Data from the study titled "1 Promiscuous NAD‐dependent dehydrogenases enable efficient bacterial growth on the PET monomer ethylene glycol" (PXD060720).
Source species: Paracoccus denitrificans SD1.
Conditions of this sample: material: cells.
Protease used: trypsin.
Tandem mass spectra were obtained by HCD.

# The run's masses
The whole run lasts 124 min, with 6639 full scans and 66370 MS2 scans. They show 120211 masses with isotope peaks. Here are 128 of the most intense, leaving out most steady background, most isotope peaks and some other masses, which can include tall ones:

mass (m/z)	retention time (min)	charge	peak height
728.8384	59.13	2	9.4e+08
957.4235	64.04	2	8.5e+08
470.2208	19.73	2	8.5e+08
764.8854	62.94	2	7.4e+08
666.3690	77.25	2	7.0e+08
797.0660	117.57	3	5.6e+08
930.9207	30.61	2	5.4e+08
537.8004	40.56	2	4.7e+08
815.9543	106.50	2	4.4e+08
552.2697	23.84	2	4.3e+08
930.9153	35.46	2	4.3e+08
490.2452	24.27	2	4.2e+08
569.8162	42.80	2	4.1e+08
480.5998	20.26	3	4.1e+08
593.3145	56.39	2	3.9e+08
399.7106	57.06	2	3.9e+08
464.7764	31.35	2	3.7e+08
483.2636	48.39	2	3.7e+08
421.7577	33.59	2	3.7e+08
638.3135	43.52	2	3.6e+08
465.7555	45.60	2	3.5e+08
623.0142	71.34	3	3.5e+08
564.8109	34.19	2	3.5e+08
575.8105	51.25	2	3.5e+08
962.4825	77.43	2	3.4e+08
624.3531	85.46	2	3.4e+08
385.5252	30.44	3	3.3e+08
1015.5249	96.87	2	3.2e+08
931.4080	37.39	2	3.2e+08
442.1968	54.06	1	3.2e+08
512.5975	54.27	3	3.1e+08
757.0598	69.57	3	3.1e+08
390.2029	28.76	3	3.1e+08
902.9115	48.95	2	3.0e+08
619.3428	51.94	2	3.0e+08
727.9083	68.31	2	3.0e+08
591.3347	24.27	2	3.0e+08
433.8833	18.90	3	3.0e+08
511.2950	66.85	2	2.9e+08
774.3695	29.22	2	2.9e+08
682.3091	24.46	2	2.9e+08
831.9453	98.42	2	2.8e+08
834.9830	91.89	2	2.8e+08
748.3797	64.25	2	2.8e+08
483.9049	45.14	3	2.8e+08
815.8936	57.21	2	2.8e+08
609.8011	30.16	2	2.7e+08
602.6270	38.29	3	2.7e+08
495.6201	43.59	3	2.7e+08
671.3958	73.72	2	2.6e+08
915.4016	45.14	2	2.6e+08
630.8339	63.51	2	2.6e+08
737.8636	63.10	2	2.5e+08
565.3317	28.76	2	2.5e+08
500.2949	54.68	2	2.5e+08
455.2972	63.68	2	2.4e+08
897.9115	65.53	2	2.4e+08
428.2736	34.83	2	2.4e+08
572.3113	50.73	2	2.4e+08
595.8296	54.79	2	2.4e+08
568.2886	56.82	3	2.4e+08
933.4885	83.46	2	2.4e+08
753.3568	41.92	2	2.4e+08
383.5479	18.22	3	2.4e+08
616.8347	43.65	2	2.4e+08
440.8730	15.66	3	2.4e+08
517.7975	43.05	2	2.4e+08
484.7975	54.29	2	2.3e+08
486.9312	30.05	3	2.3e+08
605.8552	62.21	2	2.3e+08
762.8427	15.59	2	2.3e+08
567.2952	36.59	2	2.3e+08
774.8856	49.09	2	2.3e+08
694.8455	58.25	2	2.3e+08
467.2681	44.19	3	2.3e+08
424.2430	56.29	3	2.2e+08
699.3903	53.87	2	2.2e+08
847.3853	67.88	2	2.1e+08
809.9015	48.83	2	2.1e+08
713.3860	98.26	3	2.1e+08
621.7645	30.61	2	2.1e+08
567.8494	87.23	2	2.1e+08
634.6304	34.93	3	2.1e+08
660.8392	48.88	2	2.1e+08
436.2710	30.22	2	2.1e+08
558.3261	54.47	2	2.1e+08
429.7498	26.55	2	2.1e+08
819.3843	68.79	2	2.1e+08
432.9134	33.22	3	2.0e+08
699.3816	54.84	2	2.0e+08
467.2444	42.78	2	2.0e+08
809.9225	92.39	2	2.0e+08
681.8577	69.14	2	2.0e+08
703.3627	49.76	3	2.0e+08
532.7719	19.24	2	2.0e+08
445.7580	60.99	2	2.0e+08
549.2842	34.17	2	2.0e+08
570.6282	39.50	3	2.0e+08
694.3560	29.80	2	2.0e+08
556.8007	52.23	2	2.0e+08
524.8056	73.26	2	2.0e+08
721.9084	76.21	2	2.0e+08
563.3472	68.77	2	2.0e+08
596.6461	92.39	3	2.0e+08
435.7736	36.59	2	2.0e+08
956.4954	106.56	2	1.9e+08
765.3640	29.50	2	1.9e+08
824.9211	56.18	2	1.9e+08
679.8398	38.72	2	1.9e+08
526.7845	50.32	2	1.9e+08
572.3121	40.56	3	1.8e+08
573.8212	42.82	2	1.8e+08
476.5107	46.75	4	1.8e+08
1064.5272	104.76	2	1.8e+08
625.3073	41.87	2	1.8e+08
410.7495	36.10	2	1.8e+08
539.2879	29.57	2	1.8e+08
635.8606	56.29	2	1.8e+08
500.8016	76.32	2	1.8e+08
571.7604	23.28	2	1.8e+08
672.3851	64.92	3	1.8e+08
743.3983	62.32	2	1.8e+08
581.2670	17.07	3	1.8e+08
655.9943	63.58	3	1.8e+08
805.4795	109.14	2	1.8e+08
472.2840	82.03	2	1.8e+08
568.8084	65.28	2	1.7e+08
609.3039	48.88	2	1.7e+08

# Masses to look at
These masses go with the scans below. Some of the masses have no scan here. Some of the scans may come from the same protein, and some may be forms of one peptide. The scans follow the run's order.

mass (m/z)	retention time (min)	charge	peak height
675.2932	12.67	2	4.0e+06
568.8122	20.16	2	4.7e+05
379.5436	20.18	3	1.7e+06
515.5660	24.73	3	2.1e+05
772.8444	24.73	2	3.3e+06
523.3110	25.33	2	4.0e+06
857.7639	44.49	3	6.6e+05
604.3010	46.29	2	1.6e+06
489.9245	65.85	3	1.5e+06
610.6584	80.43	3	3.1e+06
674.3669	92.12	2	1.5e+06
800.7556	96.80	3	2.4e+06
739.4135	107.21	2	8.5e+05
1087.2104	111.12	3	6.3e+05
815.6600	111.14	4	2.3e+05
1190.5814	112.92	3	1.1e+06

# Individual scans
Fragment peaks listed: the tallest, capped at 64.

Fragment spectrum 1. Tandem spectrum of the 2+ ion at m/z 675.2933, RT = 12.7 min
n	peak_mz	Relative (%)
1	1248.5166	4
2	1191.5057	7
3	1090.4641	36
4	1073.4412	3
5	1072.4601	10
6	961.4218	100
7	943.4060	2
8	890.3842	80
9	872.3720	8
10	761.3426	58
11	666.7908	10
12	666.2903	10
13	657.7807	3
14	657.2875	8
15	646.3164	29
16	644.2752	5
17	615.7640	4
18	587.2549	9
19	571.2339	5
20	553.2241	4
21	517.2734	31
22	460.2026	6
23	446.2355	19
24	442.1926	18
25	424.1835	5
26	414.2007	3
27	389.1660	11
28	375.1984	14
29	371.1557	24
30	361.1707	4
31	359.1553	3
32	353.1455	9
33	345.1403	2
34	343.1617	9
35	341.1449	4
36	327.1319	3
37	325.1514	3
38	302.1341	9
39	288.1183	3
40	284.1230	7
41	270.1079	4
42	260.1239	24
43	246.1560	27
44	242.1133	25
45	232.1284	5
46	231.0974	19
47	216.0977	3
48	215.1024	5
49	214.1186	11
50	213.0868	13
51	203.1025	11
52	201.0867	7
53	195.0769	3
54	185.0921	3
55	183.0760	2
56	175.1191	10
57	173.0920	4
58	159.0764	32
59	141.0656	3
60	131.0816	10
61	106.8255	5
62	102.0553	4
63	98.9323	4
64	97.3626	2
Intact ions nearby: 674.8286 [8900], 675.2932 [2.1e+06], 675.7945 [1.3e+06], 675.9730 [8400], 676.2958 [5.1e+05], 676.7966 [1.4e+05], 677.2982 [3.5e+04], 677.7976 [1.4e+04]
Explained peaks:
imm. E: 102.0553
a2: 131.0816
b2-H2O: 141.0656
b2: 159.0764
EA-CO internal: 173.0920
y1: 175.1191
EA-H2O internal: 183.0760
EA internal: 201.0867
TE-CO internal: 203.1025
TE-H2O internal: 213.0868
TE internal: 231.0974
a3: 232.1284
b3-H2O: 242.1133
y2: 246.1560
b3: 260.1239
GTE-H2O internal: 270.1079
TEA-H2O internal: 284.1230
GTE internal: 288.1183
TEA internal: 302.1341
AAEA internal: 343.1617
GTEA internal: 359.1553
a4: 361.1707
b4-H2O: 371.1557
y3: 375.1984
b4: 389.1660
b5-H2O: 442.1926
y4: 446.2355
b5: 460.2026
y5: 517.2734
b6-H2O: 571.2339
y11-H2O(2+): 587.2549
y12-H2O(2+): 615.7640
y6: 646.3164
parent-H2O(2+): 666.2903
parent-H2O(2+) isotope: 666.7908
y7: 761.3426
y8-H2O: 872.3720
y8: 890.3842
y9-H2O: 943.4060
y9: 961.4218
y10-H2O: 1072.4601
y10-NH3: 1073.4412
y10: 1090.4641
y11: 1191.5057
Assignment: TGTEAEDEAAEAR
Confidence in the match: very strong, 99%
Competing matches: -

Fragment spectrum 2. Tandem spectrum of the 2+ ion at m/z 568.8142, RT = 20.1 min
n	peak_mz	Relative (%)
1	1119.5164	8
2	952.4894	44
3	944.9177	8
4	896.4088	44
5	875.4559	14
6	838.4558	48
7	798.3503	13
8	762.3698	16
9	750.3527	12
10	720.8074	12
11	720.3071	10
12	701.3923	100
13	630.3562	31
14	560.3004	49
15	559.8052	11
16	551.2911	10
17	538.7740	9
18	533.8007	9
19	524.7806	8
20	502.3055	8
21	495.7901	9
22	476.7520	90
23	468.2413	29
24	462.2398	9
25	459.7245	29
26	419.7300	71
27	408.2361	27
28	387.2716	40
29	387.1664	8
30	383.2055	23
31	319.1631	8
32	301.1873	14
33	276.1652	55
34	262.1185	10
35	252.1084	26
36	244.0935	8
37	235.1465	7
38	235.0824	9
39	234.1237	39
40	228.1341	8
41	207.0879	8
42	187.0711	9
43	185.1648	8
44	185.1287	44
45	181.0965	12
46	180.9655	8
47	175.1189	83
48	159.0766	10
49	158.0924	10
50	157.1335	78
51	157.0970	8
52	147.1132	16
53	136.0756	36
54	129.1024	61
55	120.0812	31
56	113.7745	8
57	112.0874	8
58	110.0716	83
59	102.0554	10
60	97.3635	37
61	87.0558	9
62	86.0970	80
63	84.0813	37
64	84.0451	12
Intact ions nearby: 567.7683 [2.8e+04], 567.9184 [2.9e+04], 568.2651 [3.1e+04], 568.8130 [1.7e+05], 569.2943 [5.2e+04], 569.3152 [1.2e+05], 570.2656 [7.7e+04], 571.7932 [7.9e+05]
Explained peaks:
imm. Q-NH3: 84.0451
imm. L/I: 86.0970
imm. N: 87.0558
imm. H: 110.0716
imm. R-NH3: 112.0874
a2: 157.1335
y1-NH3: 158.0924
y1: 175.1189
b2: 185.1287
IN internal: 228.1341
QD internal: 244.0935
NH internal: 252.1084
y3: 387.2716
y7(2+): 419.7300
y8-NH3(2+): 468.2413
y8(2+): 476.7520
y9-NH3(2+): 524.7806
parent-H2O(2+): 559.8052
parent-NH3(2+): 560.3004
y5: 630.3562
y6: 701.3923
b7: 750.3527
y7: 838.4558
y8: 952.4894
Assignment: AINHAQDLVR
Confidence in the match: very strong, 99%
Competing matches: -

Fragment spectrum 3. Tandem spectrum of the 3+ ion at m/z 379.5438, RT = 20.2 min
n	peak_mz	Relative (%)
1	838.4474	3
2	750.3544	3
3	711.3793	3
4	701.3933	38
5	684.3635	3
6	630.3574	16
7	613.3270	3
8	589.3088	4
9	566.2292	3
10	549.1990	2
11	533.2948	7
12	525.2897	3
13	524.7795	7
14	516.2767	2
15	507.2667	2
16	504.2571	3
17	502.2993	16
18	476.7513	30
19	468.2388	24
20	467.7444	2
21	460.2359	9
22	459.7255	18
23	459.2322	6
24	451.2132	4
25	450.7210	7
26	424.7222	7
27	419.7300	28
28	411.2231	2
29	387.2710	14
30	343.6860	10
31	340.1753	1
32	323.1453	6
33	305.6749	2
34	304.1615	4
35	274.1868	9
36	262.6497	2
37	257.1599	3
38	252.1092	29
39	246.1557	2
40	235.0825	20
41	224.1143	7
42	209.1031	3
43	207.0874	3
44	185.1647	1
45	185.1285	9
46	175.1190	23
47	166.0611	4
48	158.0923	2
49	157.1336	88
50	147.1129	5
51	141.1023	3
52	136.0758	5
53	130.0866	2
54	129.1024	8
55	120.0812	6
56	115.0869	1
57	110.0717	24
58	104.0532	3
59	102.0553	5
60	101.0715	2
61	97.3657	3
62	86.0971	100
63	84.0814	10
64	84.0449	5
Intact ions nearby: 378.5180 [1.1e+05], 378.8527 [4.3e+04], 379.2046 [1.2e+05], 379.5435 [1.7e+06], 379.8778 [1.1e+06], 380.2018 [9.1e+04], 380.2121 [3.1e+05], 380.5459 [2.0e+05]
The same neutral mass as scan 2, at another charge and at about the same time. Recurring here: scan 2's b7, y1, y3, y5, y6, y7, y7(2+) and y8(2+).
Explained peaks:
imm. Q-NH3: 84.0449
imm. L/I: 86.0971
imm. Q: 101.0715
imm. H: 110.0717
a2: 157.1336
y1-NH3: 158.0923
y1: 175.1190
b2: 185.1285
HA internal: 209.1031
NH-CO internal: 224.1143
NH internal: 252.1092
y2-NH3: 257.1599
y2: 274.1868
NHA internal: 323.1453
y3: 387.2710
y7(2+): 419.7300
y8-H2O(2+): 467.7444
y8-NH3(2+): 468.2388
y8(2+): 476.7513
y4: 502.2993
b5: 507.2667
y9-NH3(2+): 524.7795
y9(2+): 533.2948
y5-NH3: 613.3270
y5: 630.3574
y6-NH3: 684.3635
y6: 701.3933
b7: 750.3544
y7: 838.4474
Assignment: AINHAQDLVR
Confidence in the match: very strong, 99%
Competing matches: -

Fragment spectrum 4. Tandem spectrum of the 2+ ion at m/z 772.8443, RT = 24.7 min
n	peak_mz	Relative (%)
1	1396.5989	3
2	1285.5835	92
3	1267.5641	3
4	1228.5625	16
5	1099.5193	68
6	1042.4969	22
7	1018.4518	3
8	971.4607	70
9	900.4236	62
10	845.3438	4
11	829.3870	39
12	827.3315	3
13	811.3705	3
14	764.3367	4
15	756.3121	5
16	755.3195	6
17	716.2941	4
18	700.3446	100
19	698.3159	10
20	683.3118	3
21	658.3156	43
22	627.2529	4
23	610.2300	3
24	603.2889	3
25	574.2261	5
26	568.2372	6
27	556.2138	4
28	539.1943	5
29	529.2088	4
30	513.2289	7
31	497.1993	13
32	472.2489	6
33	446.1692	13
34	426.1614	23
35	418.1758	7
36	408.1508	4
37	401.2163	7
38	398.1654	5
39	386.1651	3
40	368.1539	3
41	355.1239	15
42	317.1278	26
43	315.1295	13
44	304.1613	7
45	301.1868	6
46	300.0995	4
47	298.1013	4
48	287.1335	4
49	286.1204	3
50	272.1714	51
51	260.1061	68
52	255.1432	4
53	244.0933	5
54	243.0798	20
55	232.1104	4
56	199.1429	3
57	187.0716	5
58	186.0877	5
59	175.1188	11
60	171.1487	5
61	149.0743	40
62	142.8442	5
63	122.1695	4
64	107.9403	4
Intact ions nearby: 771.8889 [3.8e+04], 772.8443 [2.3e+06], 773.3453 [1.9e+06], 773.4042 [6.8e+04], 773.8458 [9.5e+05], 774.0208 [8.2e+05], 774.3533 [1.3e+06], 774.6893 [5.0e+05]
Explained peaks:
y1: 175.1188
QG internal: 186.0877
GE internal: 187.0716
a2: 232.1104
b2-NH3: 243.0798
GEG internal: 244.0933
y2-NH3: 255.1432
b2: 260.1061
y2: 272.1714
b3-NH3: 300.0995
QGE internal: 315.1295
b3: 317.1278
y3: 401.2163
a4: 418.1758
b4: 446.1692
y4: 472.2489
b6-H2O: 556.2138
b6: 574.2261
y5: 603.2889
b7-H2O: 627.2529
y6-NH3: 683.3118
y14-H2O(2+): 698.3159
y6: 700.3446
parent-NH3(2+): 764.3367
y7-H2O: 811.3705
b9-H2O: 827.3315
y7: 829.3870
b9: 845.3438
y8: 900.4236
y9: 971.4607
y10: 1042.4969
y11: 1099.5193
y12: 1228.5625
y13-H2O: 1267.5641
y13: 1285.5835
Assignment: MQGEGAAAEPMAEPR
Confidence in the match: very strong, 99%
Competing matches: -

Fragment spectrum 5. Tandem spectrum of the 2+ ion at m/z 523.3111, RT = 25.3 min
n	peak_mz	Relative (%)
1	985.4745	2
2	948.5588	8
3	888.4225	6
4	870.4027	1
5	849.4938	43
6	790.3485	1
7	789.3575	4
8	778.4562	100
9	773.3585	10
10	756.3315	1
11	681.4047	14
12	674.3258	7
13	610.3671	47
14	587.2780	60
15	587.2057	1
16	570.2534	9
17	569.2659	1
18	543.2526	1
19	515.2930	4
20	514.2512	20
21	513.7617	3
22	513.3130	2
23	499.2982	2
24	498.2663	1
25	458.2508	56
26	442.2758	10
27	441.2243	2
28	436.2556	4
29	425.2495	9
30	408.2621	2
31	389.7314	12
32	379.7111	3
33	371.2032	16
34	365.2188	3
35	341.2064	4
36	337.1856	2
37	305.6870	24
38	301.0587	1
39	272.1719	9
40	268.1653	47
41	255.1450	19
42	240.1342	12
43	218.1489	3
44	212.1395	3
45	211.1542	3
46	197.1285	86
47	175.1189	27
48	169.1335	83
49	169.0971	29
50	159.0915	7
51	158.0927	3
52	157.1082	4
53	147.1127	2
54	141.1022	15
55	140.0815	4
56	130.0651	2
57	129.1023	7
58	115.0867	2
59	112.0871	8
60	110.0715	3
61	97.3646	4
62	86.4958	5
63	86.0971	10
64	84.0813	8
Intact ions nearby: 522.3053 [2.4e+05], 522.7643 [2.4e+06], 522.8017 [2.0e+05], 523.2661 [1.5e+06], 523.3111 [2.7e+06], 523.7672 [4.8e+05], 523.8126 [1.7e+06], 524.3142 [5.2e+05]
Explained peaks:
imm. R-NH3: 112.0871
AP-CO internal: 141.1022
y1-H2O: 157.1082
y1-NH3: 158.0927
AP internal: 169.0971
a2: 169.1335
y1: 175.1189
b2: 197.1285
APA internal: 240.1342
b3: 268.1653
y6(2+): 305.6870
APAP internal: 337.1856
y7(2+): 341.2064
b4: 365.2188
y8(2+): 389.7314
a5: 408.2621
y9(2+): 425.2495
b5: 436.2556
y4: 442.2758
y5: 513.3130
b6-H2O: 515.2930
y6: 610.3671
y7: 681.4047
y8: 778.4562
y9: 849.4938
y10: 948.5588
Assignment: PVAPAPAPAVR
Confidence in the match: very strong, 99%
Competing matches: -

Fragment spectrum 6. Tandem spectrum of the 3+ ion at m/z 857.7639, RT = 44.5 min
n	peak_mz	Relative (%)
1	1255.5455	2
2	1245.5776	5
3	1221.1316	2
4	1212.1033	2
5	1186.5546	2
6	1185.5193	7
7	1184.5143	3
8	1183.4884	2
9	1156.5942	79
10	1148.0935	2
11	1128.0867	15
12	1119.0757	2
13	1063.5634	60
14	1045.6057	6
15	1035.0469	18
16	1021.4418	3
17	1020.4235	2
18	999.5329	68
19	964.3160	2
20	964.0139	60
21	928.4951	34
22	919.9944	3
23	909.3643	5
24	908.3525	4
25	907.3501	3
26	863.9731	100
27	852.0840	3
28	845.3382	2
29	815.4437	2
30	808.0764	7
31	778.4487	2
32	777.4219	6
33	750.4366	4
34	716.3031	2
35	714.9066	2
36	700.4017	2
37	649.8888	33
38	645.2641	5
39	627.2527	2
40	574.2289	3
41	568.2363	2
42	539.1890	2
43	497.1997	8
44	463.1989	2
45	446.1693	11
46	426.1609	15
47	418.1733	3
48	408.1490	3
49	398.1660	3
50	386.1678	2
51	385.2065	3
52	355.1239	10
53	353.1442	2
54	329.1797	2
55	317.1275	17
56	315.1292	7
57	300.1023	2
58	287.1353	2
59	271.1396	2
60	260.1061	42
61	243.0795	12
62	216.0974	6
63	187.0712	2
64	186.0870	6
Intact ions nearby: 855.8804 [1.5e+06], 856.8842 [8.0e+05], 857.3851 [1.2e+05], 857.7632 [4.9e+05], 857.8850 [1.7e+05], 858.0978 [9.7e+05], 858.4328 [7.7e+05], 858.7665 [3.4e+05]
Compared with scan 4, the neutral mass is about 1026.60 Da heavier. Recurring here: that scan's b2, b3, b4, b6 and b9.
Explained peaks:
QG internal: 186.0870
GE internal: 187.0712
b2-NH3: 243.0795
b2: 260.1061
GAAA internal: 271.1396
b3-NH3: 300.1023
QGE internal: 315.1292
b3: 317.1275
a4: 418.1733
b4: 446.1693
b6: 574.2289
b7-H2O: 627.2527
b7: 645.2641
y13(2+): 649.8888
b8: 716.3031
y8: 778.4487
y16(2+): 815.4437
b9: 845.3382
parent-NH3(3+): 852.0840
y17(2+): 863.9731
y18(2+): 928.4951
y19(2+): 964.0139
y20(2+): 999.5329
y21(2+): 1035.0469
y11: 1045.6057
y22(2+): 1063.5634
y23-H2O(2+): 1119.0757
y23(2+): 1128.0867
y24(2+): 1156.5942
y25-NH3(2+): 1212.1033
Assignment: MQGEGAAAEPMAEPRPVAPAPAPAVR
Confidence in the match: strong, 90%
Competing matches: -

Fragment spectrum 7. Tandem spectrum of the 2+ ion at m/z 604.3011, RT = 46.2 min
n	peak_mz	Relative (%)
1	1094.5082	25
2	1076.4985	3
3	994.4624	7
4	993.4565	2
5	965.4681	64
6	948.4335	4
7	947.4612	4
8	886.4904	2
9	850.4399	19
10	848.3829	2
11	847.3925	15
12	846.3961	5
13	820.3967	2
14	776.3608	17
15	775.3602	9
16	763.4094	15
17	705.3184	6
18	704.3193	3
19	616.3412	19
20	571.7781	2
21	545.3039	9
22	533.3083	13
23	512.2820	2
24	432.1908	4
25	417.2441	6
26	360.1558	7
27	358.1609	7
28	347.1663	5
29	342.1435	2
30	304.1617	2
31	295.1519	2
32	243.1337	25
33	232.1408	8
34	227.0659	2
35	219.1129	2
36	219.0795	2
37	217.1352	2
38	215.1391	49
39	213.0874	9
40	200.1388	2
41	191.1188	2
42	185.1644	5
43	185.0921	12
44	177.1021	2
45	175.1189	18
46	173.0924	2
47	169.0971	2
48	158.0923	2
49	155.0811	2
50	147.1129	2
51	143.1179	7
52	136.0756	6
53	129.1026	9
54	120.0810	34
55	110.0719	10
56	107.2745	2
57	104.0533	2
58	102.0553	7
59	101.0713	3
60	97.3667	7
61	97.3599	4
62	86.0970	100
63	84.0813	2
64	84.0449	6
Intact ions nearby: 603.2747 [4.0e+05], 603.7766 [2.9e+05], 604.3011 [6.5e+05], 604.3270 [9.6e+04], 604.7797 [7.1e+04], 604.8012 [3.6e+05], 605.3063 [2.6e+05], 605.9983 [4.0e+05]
Explained peaks:
imm. E-H2O: 84.0449
imm. L/I: 86.0970
imm. Q: 101.0713
imm. E: 102.0553
imm. F: 120.0810
y1-NH3: 158.0923
y1: 175.1189
FA-CO internal: 191.1188
a2: 215.1391
FA internal: 219.1129
b2: 243.1337
y2: 304.1617
b3: 358.1609
y3: 417.2441
y4: 545.3039
y5: 616.3412
y6: 763.4094
y7: 850.4399
y8-H2O: 947.4612
y8-NH3: 948.4335
y8: 965.4681
y9-H2O: 1076.4985
y9: 1094.5082
Assignment: IEDSFAQLER
Confidence in the match: very strong, 99%
Competing matches: -
Another precursor seems to contribute: DPFAAELDDGR (2+, m/z 603.27): b2 213.0874, y2 232.1408, y3 347.1663, b3 360.1558, y6 704.3193, y7 775.3602, y8 846.3961, y9 993.4565

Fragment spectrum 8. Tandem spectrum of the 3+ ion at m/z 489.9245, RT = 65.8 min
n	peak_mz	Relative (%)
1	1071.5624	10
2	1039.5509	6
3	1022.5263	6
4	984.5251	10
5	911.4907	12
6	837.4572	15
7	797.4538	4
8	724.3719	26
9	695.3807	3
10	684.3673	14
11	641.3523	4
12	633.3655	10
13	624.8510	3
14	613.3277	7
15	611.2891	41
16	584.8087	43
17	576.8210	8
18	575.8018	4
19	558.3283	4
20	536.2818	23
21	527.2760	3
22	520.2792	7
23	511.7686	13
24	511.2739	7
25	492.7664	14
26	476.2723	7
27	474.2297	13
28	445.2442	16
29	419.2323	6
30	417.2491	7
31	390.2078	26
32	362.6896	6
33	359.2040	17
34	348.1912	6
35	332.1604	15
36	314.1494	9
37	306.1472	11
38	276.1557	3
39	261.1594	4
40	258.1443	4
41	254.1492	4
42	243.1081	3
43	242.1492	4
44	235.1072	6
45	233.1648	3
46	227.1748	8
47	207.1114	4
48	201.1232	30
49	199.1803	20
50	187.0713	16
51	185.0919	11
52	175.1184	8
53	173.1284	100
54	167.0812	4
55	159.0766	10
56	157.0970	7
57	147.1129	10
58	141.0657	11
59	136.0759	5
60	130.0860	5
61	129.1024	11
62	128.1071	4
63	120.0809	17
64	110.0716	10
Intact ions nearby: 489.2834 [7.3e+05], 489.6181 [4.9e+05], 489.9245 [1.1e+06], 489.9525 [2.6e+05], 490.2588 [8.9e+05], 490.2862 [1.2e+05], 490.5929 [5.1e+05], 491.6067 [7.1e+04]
Explained peaks:
imm. H: 110.0716
imm. F: 120.0809
PS-CO internal: 157.0970
a2: 159.0766
PS-H2O internal: 167.0812
y1: 175.1184
PS internal: 185.0919
b2: 187.0713
LI-CO internal: 199.1803
SF-CO internal: 207.1114
LI internal: 227.1748
FL-CO internal: 233.1648
SF internal: 235.1072
FL internal: 261.1594
y5(2+): 306.1472
PSF-H2O internal: 314.1494
PSF internal: 332.1604
SFL internal: 348.1912
y3: 359.2040
y6(2+): 362.6896
y10(3+): 390.2078
y7(2+): 419.2323
LPSF internal: 445.2442
y4: 474.2297
y8(2+): 492.7664
y9-H2O(2+): 527.2760
y9(2+): 536.2818
PSFLI internal: 558.3283
y10-H2O(2+): 575.8018
y10(2+): 584.8087
y5: 611.2891
y11(2+): 641.3523
y6: 724.3719
y7: 837.4572
y8: 984.5251
y9: 1071.5624
Assignment: ADLPSFLIHDSPR
Confidence in the match: very strong, 99%
Competing matches: -
Another precursor seems to contribute: TVLLQNIAHSIEK (3+, m/z 489.28): y1 147.1129, b2 201.1232, y2 276.1557, y4 476.2723, y5 613.3277, y6 684.3673, y7 797.4538, y8 911.4907, y9 1039.5509

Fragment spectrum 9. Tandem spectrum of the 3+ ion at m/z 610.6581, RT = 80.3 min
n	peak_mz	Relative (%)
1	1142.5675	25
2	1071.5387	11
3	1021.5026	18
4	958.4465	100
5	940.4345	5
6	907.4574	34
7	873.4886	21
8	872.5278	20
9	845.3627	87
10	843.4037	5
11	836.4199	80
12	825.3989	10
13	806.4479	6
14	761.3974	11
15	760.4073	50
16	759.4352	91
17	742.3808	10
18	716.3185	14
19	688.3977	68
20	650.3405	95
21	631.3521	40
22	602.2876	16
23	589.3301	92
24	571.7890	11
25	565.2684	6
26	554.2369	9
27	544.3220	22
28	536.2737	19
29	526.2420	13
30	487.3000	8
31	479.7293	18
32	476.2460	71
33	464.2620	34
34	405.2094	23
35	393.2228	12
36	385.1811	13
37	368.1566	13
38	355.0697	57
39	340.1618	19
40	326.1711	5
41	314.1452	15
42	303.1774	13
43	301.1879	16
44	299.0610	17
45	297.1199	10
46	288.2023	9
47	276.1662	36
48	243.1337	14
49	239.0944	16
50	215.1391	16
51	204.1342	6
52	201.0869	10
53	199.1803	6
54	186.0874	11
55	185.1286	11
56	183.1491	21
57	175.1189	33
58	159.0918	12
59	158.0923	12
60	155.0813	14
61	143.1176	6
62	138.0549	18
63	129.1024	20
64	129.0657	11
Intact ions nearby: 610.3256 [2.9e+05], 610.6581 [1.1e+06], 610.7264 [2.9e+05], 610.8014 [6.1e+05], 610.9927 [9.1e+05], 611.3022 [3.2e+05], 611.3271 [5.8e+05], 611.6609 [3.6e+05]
Explained peaks:
y1-NH3: 158.0923
y1: 175.1189
LA internal: 185.1286
AE internal: 201.0869
EL-CO internal: 215.1391
EL internal: 243.1337
y2: 276.1662
y3: 405.2094
y4: 476.2460
b9(2+): 479.7293
b10(2+): 536.2737
b11(2+): 571.7890
y5: 589.3301
y6: 688.3977
b7: 716.3185
y7: 759.4352
b8: 845.3627
y8: 872.5278
b9-H2O: 940.4345
b9: 958.4465
b10: 1071.5387
b11: 1142.5675
Assignment: KAQDSDAELLAVLAETR
Confidence in the match: very strong, 99%
Competing matches: -
Another precursor seems to contribute: AGANAWWAAFR (2+, m/z 610.80): b2 129.0657, b4 314.1452, b5 385.1811, y3 393.2228, y4 464.2620, y5 650.3405, y6 836.4199, y7 907.4574, y8 1021.5026

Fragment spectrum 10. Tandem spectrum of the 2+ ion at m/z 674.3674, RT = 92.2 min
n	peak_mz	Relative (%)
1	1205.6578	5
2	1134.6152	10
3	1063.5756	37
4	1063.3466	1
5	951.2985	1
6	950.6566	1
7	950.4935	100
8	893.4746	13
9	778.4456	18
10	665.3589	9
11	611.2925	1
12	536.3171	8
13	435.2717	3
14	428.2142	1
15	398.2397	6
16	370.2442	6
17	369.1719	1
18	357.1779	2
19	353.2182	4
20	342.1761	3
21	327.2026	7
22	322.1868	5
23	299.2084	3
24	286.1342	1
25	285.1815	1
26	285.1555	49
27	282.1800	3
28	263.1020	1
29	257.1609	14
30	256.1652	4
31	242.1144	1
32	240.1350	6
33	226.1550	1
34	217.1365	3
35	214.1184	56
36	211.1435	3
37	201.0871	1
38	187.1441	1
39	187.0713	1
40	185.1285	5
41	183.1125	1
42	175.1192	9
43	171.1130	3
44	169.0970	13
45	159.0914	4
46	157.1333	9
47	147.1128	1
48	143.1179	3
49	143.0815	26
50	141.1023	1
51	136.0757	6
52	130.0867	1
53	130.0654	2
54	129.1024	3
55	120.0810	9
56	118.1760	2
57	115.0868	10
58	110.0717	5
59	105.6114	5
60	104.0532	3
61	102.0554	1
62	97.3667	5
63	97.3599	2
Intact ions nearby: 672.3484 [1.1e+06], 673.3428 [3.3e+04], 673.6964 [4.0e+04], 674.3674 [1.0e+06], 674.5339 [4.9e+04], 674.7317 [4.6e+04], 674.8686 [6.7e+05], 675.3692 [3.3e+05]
Explained peaks:
imm. E: 102.0554
a2: 115.0868
imm. F: 120.0810
b2: 143.0815
IG-CO internal: 143.1179
AI-CO internal: 157.1333
IG internal: 171.1130
y1: 175.1192
AI internal: 185.1285
b3: 214.1184
AAI internal: 256.1652
a4: 257.1609
b4: 285.1555
y2: 322.1868
AAAI internal: 327.2026
AIGD internal: 357.1779
a5: 370.2442
b5: 398.2397
y3: 435.2717
y4: 536.3171
y5: 665.3589
y6: 778.4456
y7: 893.4746
y8: 950.4935
y9: 1063.5756
y10: 1134.6152
y11: 1205.6578
Assignment: AAAAIGDLETLFR
Confidence in the match: very strong, 99%
Competing matches: -

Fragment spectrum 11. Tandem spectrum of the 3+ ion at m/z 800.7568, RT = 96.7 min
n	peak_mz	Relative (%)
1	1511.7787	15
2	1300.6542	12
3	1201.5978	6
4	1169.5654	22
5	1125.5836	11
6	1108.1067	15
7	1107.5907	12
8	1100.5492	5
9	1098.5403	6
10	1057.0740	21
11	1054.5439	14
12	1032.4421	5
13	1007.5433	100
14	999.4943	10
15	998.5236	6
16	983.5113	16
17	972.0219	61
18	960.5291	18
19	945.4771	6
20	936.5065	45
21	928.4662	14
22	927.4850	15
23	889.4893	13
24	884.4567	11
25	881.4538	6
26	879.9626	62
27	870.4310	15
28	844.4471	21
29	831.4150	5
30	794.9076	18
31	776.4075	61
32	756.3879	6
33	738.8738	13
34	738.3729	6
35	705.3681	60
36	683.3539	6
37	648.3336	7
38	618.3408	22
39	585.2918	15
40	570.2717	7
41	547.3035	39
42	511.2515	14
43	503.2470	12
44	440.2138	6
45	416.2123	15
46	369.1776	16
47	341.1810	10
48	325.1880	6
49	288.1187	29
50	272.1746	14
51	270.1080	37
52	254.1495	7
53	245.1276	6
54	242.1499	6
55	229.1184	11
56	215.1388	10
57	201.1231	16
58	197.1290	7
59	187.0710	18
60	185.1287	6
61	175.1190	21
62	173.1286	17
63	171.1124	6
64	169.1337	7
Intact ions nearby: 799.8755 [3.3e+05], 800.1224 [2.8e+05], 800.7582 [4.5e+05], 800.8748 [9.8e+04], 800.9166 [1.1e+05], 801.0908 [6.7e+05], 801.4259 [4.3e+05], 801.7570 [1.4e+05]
Explained peaks:
VA internal: 171.1124
TV-CO internal: 173.1286
y1: 175.1190
AL internal: 185.1287
b2: 187.0710
TV internal: 201.1231
VAA internal: 242.1499
b3-H2O: 270.1080
b3: 288.1187
b4-H2O: 369.1776
b5-H2O: 440.2138
b6-H2O: 511.2515
y5: 547.3035
y6: 618.3408
y7: 705.3681
y14(2+): 738.3729
b15(2+): 756.3879
y8: 776.4075
y15(2+): 794.9076
y16(2+): 844.4471
y17(2+): 879.9626
y9: 889.4893
b19(2+): 927.4850
y18(2+): 936.5065
y10: 960.5291
y19(2+): 972.0219
y20-H2O(2+): 998.5236
y20(2+): 1007.5433
y21(2+): 1057.0740
y22(2+): 1107.5907
b15: 1511.7787
Assignment: GETVAALAVIRDEDALASAGAMLR
Confidence in the match: very strong, 99%
Competing matches: -

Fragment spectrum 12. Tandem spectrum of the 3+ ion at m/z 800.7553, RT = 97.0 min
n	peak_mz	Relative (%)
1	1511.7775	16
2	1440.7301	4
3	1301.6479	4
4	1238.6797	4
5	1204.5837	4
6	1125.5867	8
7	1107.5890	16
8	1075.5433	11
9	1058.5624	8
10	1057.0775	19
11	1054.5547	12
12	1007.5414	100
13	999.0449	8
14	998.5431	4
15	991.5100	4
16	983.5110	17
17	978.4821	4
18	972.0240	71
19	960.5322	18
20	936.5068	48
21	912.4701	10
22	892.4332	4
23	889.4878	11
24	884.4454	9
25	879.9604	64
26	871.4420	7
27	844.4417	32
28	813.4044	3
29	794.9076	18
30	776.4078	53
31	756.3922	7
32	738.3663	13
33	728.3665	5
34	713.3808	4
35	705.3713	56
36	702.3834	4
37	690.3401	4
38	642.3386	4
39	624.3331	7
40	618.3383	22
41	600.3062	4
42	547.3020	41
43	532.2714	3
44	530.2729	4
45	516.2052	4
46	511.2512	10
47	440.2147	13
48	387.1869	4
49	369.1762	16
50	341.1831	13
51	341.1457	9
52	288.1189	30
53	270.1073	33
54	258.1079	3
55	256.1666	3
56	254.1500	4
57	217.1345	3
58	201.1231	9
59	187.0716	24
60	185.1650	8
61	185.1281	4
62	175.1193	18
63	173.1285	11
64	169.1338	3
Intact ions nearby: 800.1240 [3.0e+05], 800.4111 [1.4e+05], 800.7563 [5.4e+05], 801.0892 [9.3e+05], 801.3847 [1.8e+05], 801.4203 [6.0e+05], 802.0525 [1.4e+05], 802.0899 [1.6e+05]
The same precursor as scan 11 and at about the same time. Shared peaks include that scan's y15(2+), y16(2+), y17(2+), y18(2+), y19(2+), y20(2+), y21(2+) and y22(2+).
Explained peaks:
TV-CO internal: 173.1285
y1: 175.1193
AL internal: 185.1281
b2: 187.0716
TV internal: 201.1231
AAL internal: 256.1666
b3-H2O: 270.1073
b3: 288.1189
b4-H2O: 369.1762
b4: 387.1869
b5-H2O: 440.2147
b6-H2O: 511.2512
RDED internal: 516.2052
y5-NH3: 530.2729
y5: 547.3020
y6: 618.3383
b7-H2O: 624.3331
b7: 642.3386
y7: 705.3713
b8: 713.3808
y14(2+): 738.3663
b15(2+): 756.3922
y8: 776.4078
y15(2+): 794.9076
y16(2+): 844.4417
y17-NH3(2+): 871.4420
y17(2+): 879.9604
y9: 889.4878
y18(2+): 936.5068
y10: 960.5322
y19(2+): 972.0240
b21(2+): 991.5100
y20-H2O(2+): 998.5431
y20-H2O(2+) isotope: 999.0449
y20(2+): 1007.5414
y21(2+): 1057.0775
y11: 1075.5433
y22(2+): 1107.5890
y12: 1204.5837
b14: 1440.7301
b15: 1511.7775
Assignment: GETVAALAVIRDEDALASAGAMLR
Confidence in the match: very strong, 99%
Competing matches: -

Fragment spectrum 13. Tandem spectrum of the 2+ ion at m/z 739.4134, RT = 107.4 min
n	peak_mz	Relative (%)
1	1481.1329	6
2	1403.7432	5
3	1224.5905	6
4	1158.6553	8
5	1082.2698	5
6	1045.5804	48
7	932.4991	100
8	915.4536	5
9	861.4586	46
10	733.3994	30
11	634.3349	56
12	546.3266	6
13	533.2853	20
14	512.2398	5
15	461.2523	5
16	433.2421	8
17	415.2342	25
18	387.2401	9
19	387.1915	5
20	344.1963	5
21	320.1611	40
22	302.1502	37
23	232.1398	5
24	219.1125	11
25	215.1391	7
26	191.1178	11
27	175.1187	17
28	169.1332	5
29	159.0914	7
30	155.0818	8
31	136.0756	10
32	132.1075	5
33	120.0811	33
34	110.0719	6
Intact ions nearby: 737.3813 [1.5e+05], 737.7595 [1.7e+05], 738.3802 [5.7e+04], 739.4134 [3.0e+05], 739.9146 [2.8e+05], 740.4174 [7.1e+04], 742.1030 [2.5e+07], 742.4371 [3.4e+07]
Explained peaks:
imm. F: 120.0811
y1: 175.1187
a2: 191.1178
TL internal: 215.1391
b2: 219.1125
y2: 232.1398
b3-H2O: 302.1502
b3: 320.1611
b4-H2O: 415.2342
b4: 433.2421
y5: 533.2853
b5: 546.3266
y6: 634.3349
y7: 733.3994
y8: 861.4586
y9: 932.4991
y10: 1045.5804
y11: 1158.6553
Assignment: AFTLLAQVTGMLGR
Confidence in the match: very strong, 99%
Competing matches: -

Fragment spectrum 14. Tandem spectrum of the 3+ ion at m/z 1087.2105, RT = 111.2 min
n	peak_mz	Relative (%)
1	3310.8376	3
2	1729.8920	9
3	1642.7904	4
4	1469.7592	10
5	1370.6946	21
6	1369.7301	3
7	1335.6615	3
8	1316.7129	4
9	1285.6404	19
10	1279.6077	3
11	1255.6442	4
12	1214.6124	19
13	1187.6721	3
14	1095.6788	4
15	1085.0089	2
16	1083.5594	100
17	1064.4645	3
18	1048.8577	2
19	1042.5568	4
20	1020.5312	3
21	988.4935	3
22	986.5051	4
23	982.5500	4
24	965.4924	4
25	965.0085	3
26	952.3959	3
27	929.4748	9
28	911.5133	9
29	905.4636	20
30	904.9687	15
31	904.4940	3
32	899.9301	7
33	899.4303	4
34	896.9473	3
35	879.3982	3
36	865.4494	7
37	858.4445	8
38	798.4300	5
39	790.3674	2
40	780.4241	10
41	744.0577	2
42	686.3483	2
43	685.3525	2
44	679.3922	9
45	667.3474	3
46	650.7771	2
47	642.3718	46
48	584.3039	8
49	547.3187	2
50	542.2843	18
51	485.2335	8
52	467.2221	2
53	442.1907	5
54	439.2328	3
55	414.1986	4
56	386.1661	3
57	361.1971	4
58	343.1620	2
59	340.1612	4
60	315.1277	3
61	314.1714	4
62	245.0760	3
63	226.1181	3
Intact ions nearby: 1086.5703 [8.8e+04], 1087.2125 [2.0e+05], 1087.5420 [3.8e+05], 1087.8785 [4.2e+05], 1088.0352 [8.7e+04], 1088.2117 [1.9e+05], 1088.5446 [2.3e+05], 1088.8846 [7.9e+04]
Explained peaks:
PQ internal: 226.1181
DE internal: 245.0760
DVV internal: 314.1714
AQD internal: 315.1277
QDV internal: 343.1620
y2: 361.1971
b4: 386.1661
AQDV internal: 414.1986
PQTD internal: 442.1907
b5-H2O: 467.2221
b5: 485.2335
y9(2+): 542.2843
b6: 584.3039
y5: 642.3718
b7-H2O: 667.3474
b7: 685.3525
b8-H2O: 780.4241
b8: 798.4300
y7: 858.4445
b9: 911.5133
b10: 982.5500
y8: 986.5051
y9: 1083.5594
y10: 1214.6124
y23-NH3(2+): 1279.6077
y11: 1285.6404
b15-NH3: 1469.7592
y14: 1642.7904
Assignment: AAQDVVTLLAGQGVYMDELAMPQTDPALWR
Confidence in the match: very strong, 99%
Competing matches: -

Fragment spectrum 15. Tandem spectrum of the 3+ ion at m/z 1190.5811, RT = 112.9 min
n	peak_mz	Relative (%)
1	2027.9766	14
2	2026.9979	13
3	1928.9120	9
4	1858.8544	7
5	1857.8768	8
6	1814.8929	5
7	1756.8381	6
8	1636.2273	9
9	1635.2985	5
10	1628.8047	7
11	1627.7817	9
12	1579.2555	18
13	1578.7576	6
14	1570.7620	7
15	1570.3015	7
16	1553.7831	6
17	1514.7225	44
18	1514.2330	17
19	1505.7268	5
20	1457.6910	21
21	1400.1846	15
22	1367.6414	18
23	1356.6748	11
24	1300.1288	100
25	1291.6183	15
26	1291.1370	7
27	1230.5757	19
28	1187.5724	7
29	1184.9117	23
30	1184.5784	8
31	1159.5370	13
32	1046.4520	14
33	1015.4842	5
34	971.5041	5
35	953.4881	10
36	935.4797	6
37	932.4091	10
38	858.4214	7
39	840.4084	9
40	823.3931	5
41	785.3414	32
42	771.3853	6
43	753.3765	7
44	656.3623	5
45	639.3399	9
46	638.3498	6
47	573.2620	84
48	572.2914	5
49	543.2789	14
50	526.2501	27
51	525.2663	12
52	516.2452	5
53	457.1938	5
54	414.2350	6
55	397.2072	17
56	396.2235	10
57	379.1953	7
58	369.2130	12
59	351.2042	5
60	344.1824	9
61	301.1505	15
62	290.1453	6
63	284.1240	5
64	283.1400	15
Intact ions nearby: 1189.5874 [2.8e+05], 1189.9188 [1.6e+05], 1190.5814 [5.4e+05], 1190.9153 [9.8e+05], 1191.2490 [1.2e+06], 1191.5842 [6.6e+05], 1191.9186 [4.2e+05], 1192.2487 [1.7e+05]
Explained peaks:
b3-H2O: 283.1400
b3-NH3: 284.1240
y2: 290.1453
b3: 301.1505
TLE internal: 344.1824
b4-H2O: 396.2235
b4-NH3: 397.2072
b4: 414.2350
PETE internal: 457.1938
y4: 516.2452
b5-H2O: 525.2663
b5-NH3: 526.2501
b5: 543.2789
y5: 573.2620
b6-H2O: 638.3498
b6-NH3: 639.3399
b6: 656.3623
b7-H2O: 753.3765
b7: 771.3853
y7: 785.3414
b8-H2O: 840.4084
b8: 858.4214
y8: 932.4091
b9-H2O: 953.4881
b9: 971.5041
y18(2+): 1015.4842
y9: 1046.4520
y10: 1159.5370
parent-H2O(3+): 1184.5784
parent-NH3(3+): 1184.9117
y11: 1230.5757
y23-NH3(2+): 1291.6183
y23(2+): 1300.1288
y24(2+): 1356.6748
y12: 1367.6414
y25(2+): 1400.1846
y26(2+): 1457.6910
y27-NH3(2+): 1505.7268
y27(2+): 1514.2330
y27(2+) isotope: 1514.7225
y28(2+): 1578.7576
y28(2+) isotope: 1579.2555
y14: 1627.7817
y29(2+): 1635.2985
y15: 1756.8381
y16: 1857.8768
y17: 1928.9120
Assignment: QATLELDSLPETELTATELFHALNFPDGPEDR
Confidence in the match: very strong, 99%
Competing matches: -

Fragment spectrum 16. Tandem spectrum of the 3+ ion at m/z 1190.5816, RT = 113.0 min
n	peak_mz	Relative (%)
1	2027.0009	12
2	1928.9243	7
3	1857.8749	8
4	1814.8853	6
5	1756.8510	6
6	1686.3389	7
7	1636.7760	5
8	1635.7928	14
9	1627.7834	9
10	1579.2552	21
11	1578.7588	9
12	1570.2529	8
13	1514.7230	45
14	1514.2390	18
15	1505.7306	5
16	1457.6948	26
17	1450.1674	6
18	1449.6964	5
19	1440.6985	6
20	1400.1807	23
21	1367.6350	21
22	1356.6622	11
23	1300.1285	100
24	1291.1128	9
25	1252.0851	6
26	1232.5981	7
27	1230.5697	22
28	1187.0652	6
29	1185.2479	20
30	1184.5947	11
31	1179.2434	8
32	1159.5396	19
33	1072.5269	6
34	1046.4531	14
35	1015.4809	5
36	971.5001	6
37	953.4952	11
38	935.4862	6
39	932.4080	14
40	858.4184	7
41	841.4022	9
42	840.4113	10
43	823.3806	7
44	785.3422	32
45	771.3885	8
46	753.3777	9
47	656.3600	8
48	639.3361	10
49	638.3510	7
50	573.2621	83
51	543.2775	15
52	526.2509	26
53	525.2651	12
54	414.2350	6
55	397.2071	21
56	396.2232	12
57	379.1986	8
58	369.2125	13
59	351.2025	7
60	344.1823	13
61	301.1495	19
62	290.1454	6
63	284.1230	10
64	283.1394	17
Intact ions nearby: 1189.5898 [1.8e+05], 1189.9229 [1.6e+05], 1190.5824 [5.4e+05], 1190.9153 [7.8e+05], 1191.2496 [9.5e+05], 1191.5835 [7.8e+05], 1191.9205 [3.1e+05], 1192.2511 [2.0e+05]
The same precursor as scan 15 and at about the same time. The peaks in common include that scan's y17, y18(2+), y23(2+), y24(2+), y25(2+), y26(2+), y27(2+) and y28(2+).
Explained peaks:
b3-H2O: 283.1394
b3-NH3: 284.1230
y2: 290.1454
b3: 301.1495
TLE internal: 344.1823
b4-H2O: 396.2232
b4-NH3: 397.2071
b4: 414.2350
b5-H2O: 525.2651
b5-NH3: 526.2509
b5: 543.2775
y5: 573.2621
b6-H2O: 638.3510
b6-NH3: 639.3361
b6: 656.3600
b7-H2O: 753.3777
b7: 771.3885
y7: 785.3422
b8-H2O: 840.4113
b8-NH3: 841.4022
b8: 858.4184
y8: 932.4080
b9-H2O: 953.4952
b9: 971.5001
y18(2+): 1015.4809
y9: 1046.4531
y10: 1159.5396
parent-H2O(3+): 1184.5947
y21(2+): 1187.0652
y11: 1230.5697
y23-H2O(2+): 1291.1128
y23(2+): 1300.1285
y24(2+): 1356.6622
y12: 1367.6350
y25(2+): 1400.1807
y26(2+): 1457.6948
y27-NH3(2+): 1505.7306
y27(2+): 1514.2390
y13: 1514.7230
y28-NH3(2+): 1570.2529
y28(2+): 1578.7588
y28(2+) isotope: 1579.2552
y14: 1627.7834
y15: 1756.8510
y16: 1857.8749
y17: 1928.9243
Assignment: QATLELDSLPETELTATELFHALNFPDGPEDR
Confidence in the match: very strong, 99%
Competing matches: -

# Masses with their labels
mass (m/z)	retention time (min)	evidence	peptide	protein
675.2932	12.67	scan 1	TGTEAEDEAAEAR	Uncharacterized protein (A1AZ47)
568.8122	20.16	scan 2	AINHAQDLVR	Putative chromosome segregation SMC protein (A1B280)
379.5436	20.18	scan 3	AINHAQDLVR	Putative chromosome segregation SMC protein (A1B280)
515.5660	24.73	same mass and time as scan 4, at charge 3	MQGEGAAAEPMAEPR	Uncharacterized protein (A1AZ47)
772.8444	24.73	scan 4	MQGEGAAAEPMAEPR	Uncharacterized protein (A1AZ47)
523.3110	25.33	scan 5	PVAPAPAPAVR	Uncharacterized protein (A1AZ47)
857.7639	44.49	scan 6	MQGEGAAAEPMAEPRPVAPAPAPAVR	Uncharacterized protein (A1AZ47)
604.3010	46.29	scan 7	IEDSFAQLER	Putative chromosome segregation SMC protein (A1B280)
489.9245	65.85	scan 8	ADLPSFLIHDSPR	Putative chromosome segregation SMC protein (A1B280)
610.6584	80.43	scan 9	KAQDSDAELLAVLAETR	Uncharacterized protein (A1AZ47)
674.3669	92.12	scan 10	AAAAIGDLETLFR	Putative chromosome segregation SMC protein (A1B280)
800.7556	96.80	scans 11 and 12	GETVAALAVIRDEDALASAGAMLR	Uncharacterized protein (A1AZ47)
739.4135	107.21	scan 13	AFTLLAQVTGMLGR	Uncharacterized protein (A1AZ47)
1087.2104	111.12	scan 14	AAQDVVTLLAGQGVYMDELAMPQTDPALWR	Uncharacterized protein (A1AZ47)
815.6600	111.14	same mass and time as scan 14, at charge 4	AAQDVVTLLAGQGVYMDELAMPQTDPALWR	Uncharacterized protein (A1AZ47)
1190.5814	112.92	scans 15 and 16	QATLELDSLPETELTATELFHALNFPDGPEDR	Uncharacterized protein (A1AZ47)

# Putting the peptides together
- Scans 1, 4, 5, 6, 9, 11, 12, 13, 14, 15 and 16: 9 peptides of Uncharacterized protein (Pden_0427, A1AZ47). These scans cover residues 93-118, 134-165, 186-215, 223-246, 269-285 and 289-315 of its 315 residues.
- Scans 2, 3, 7, 8 and 10: 4 peptides of Putative chromosome segregation SMC protein (Pden_1524, A1B280). These scans cover residues 437-446, 454-463, 503-515 and 575-587 of its 653 residues.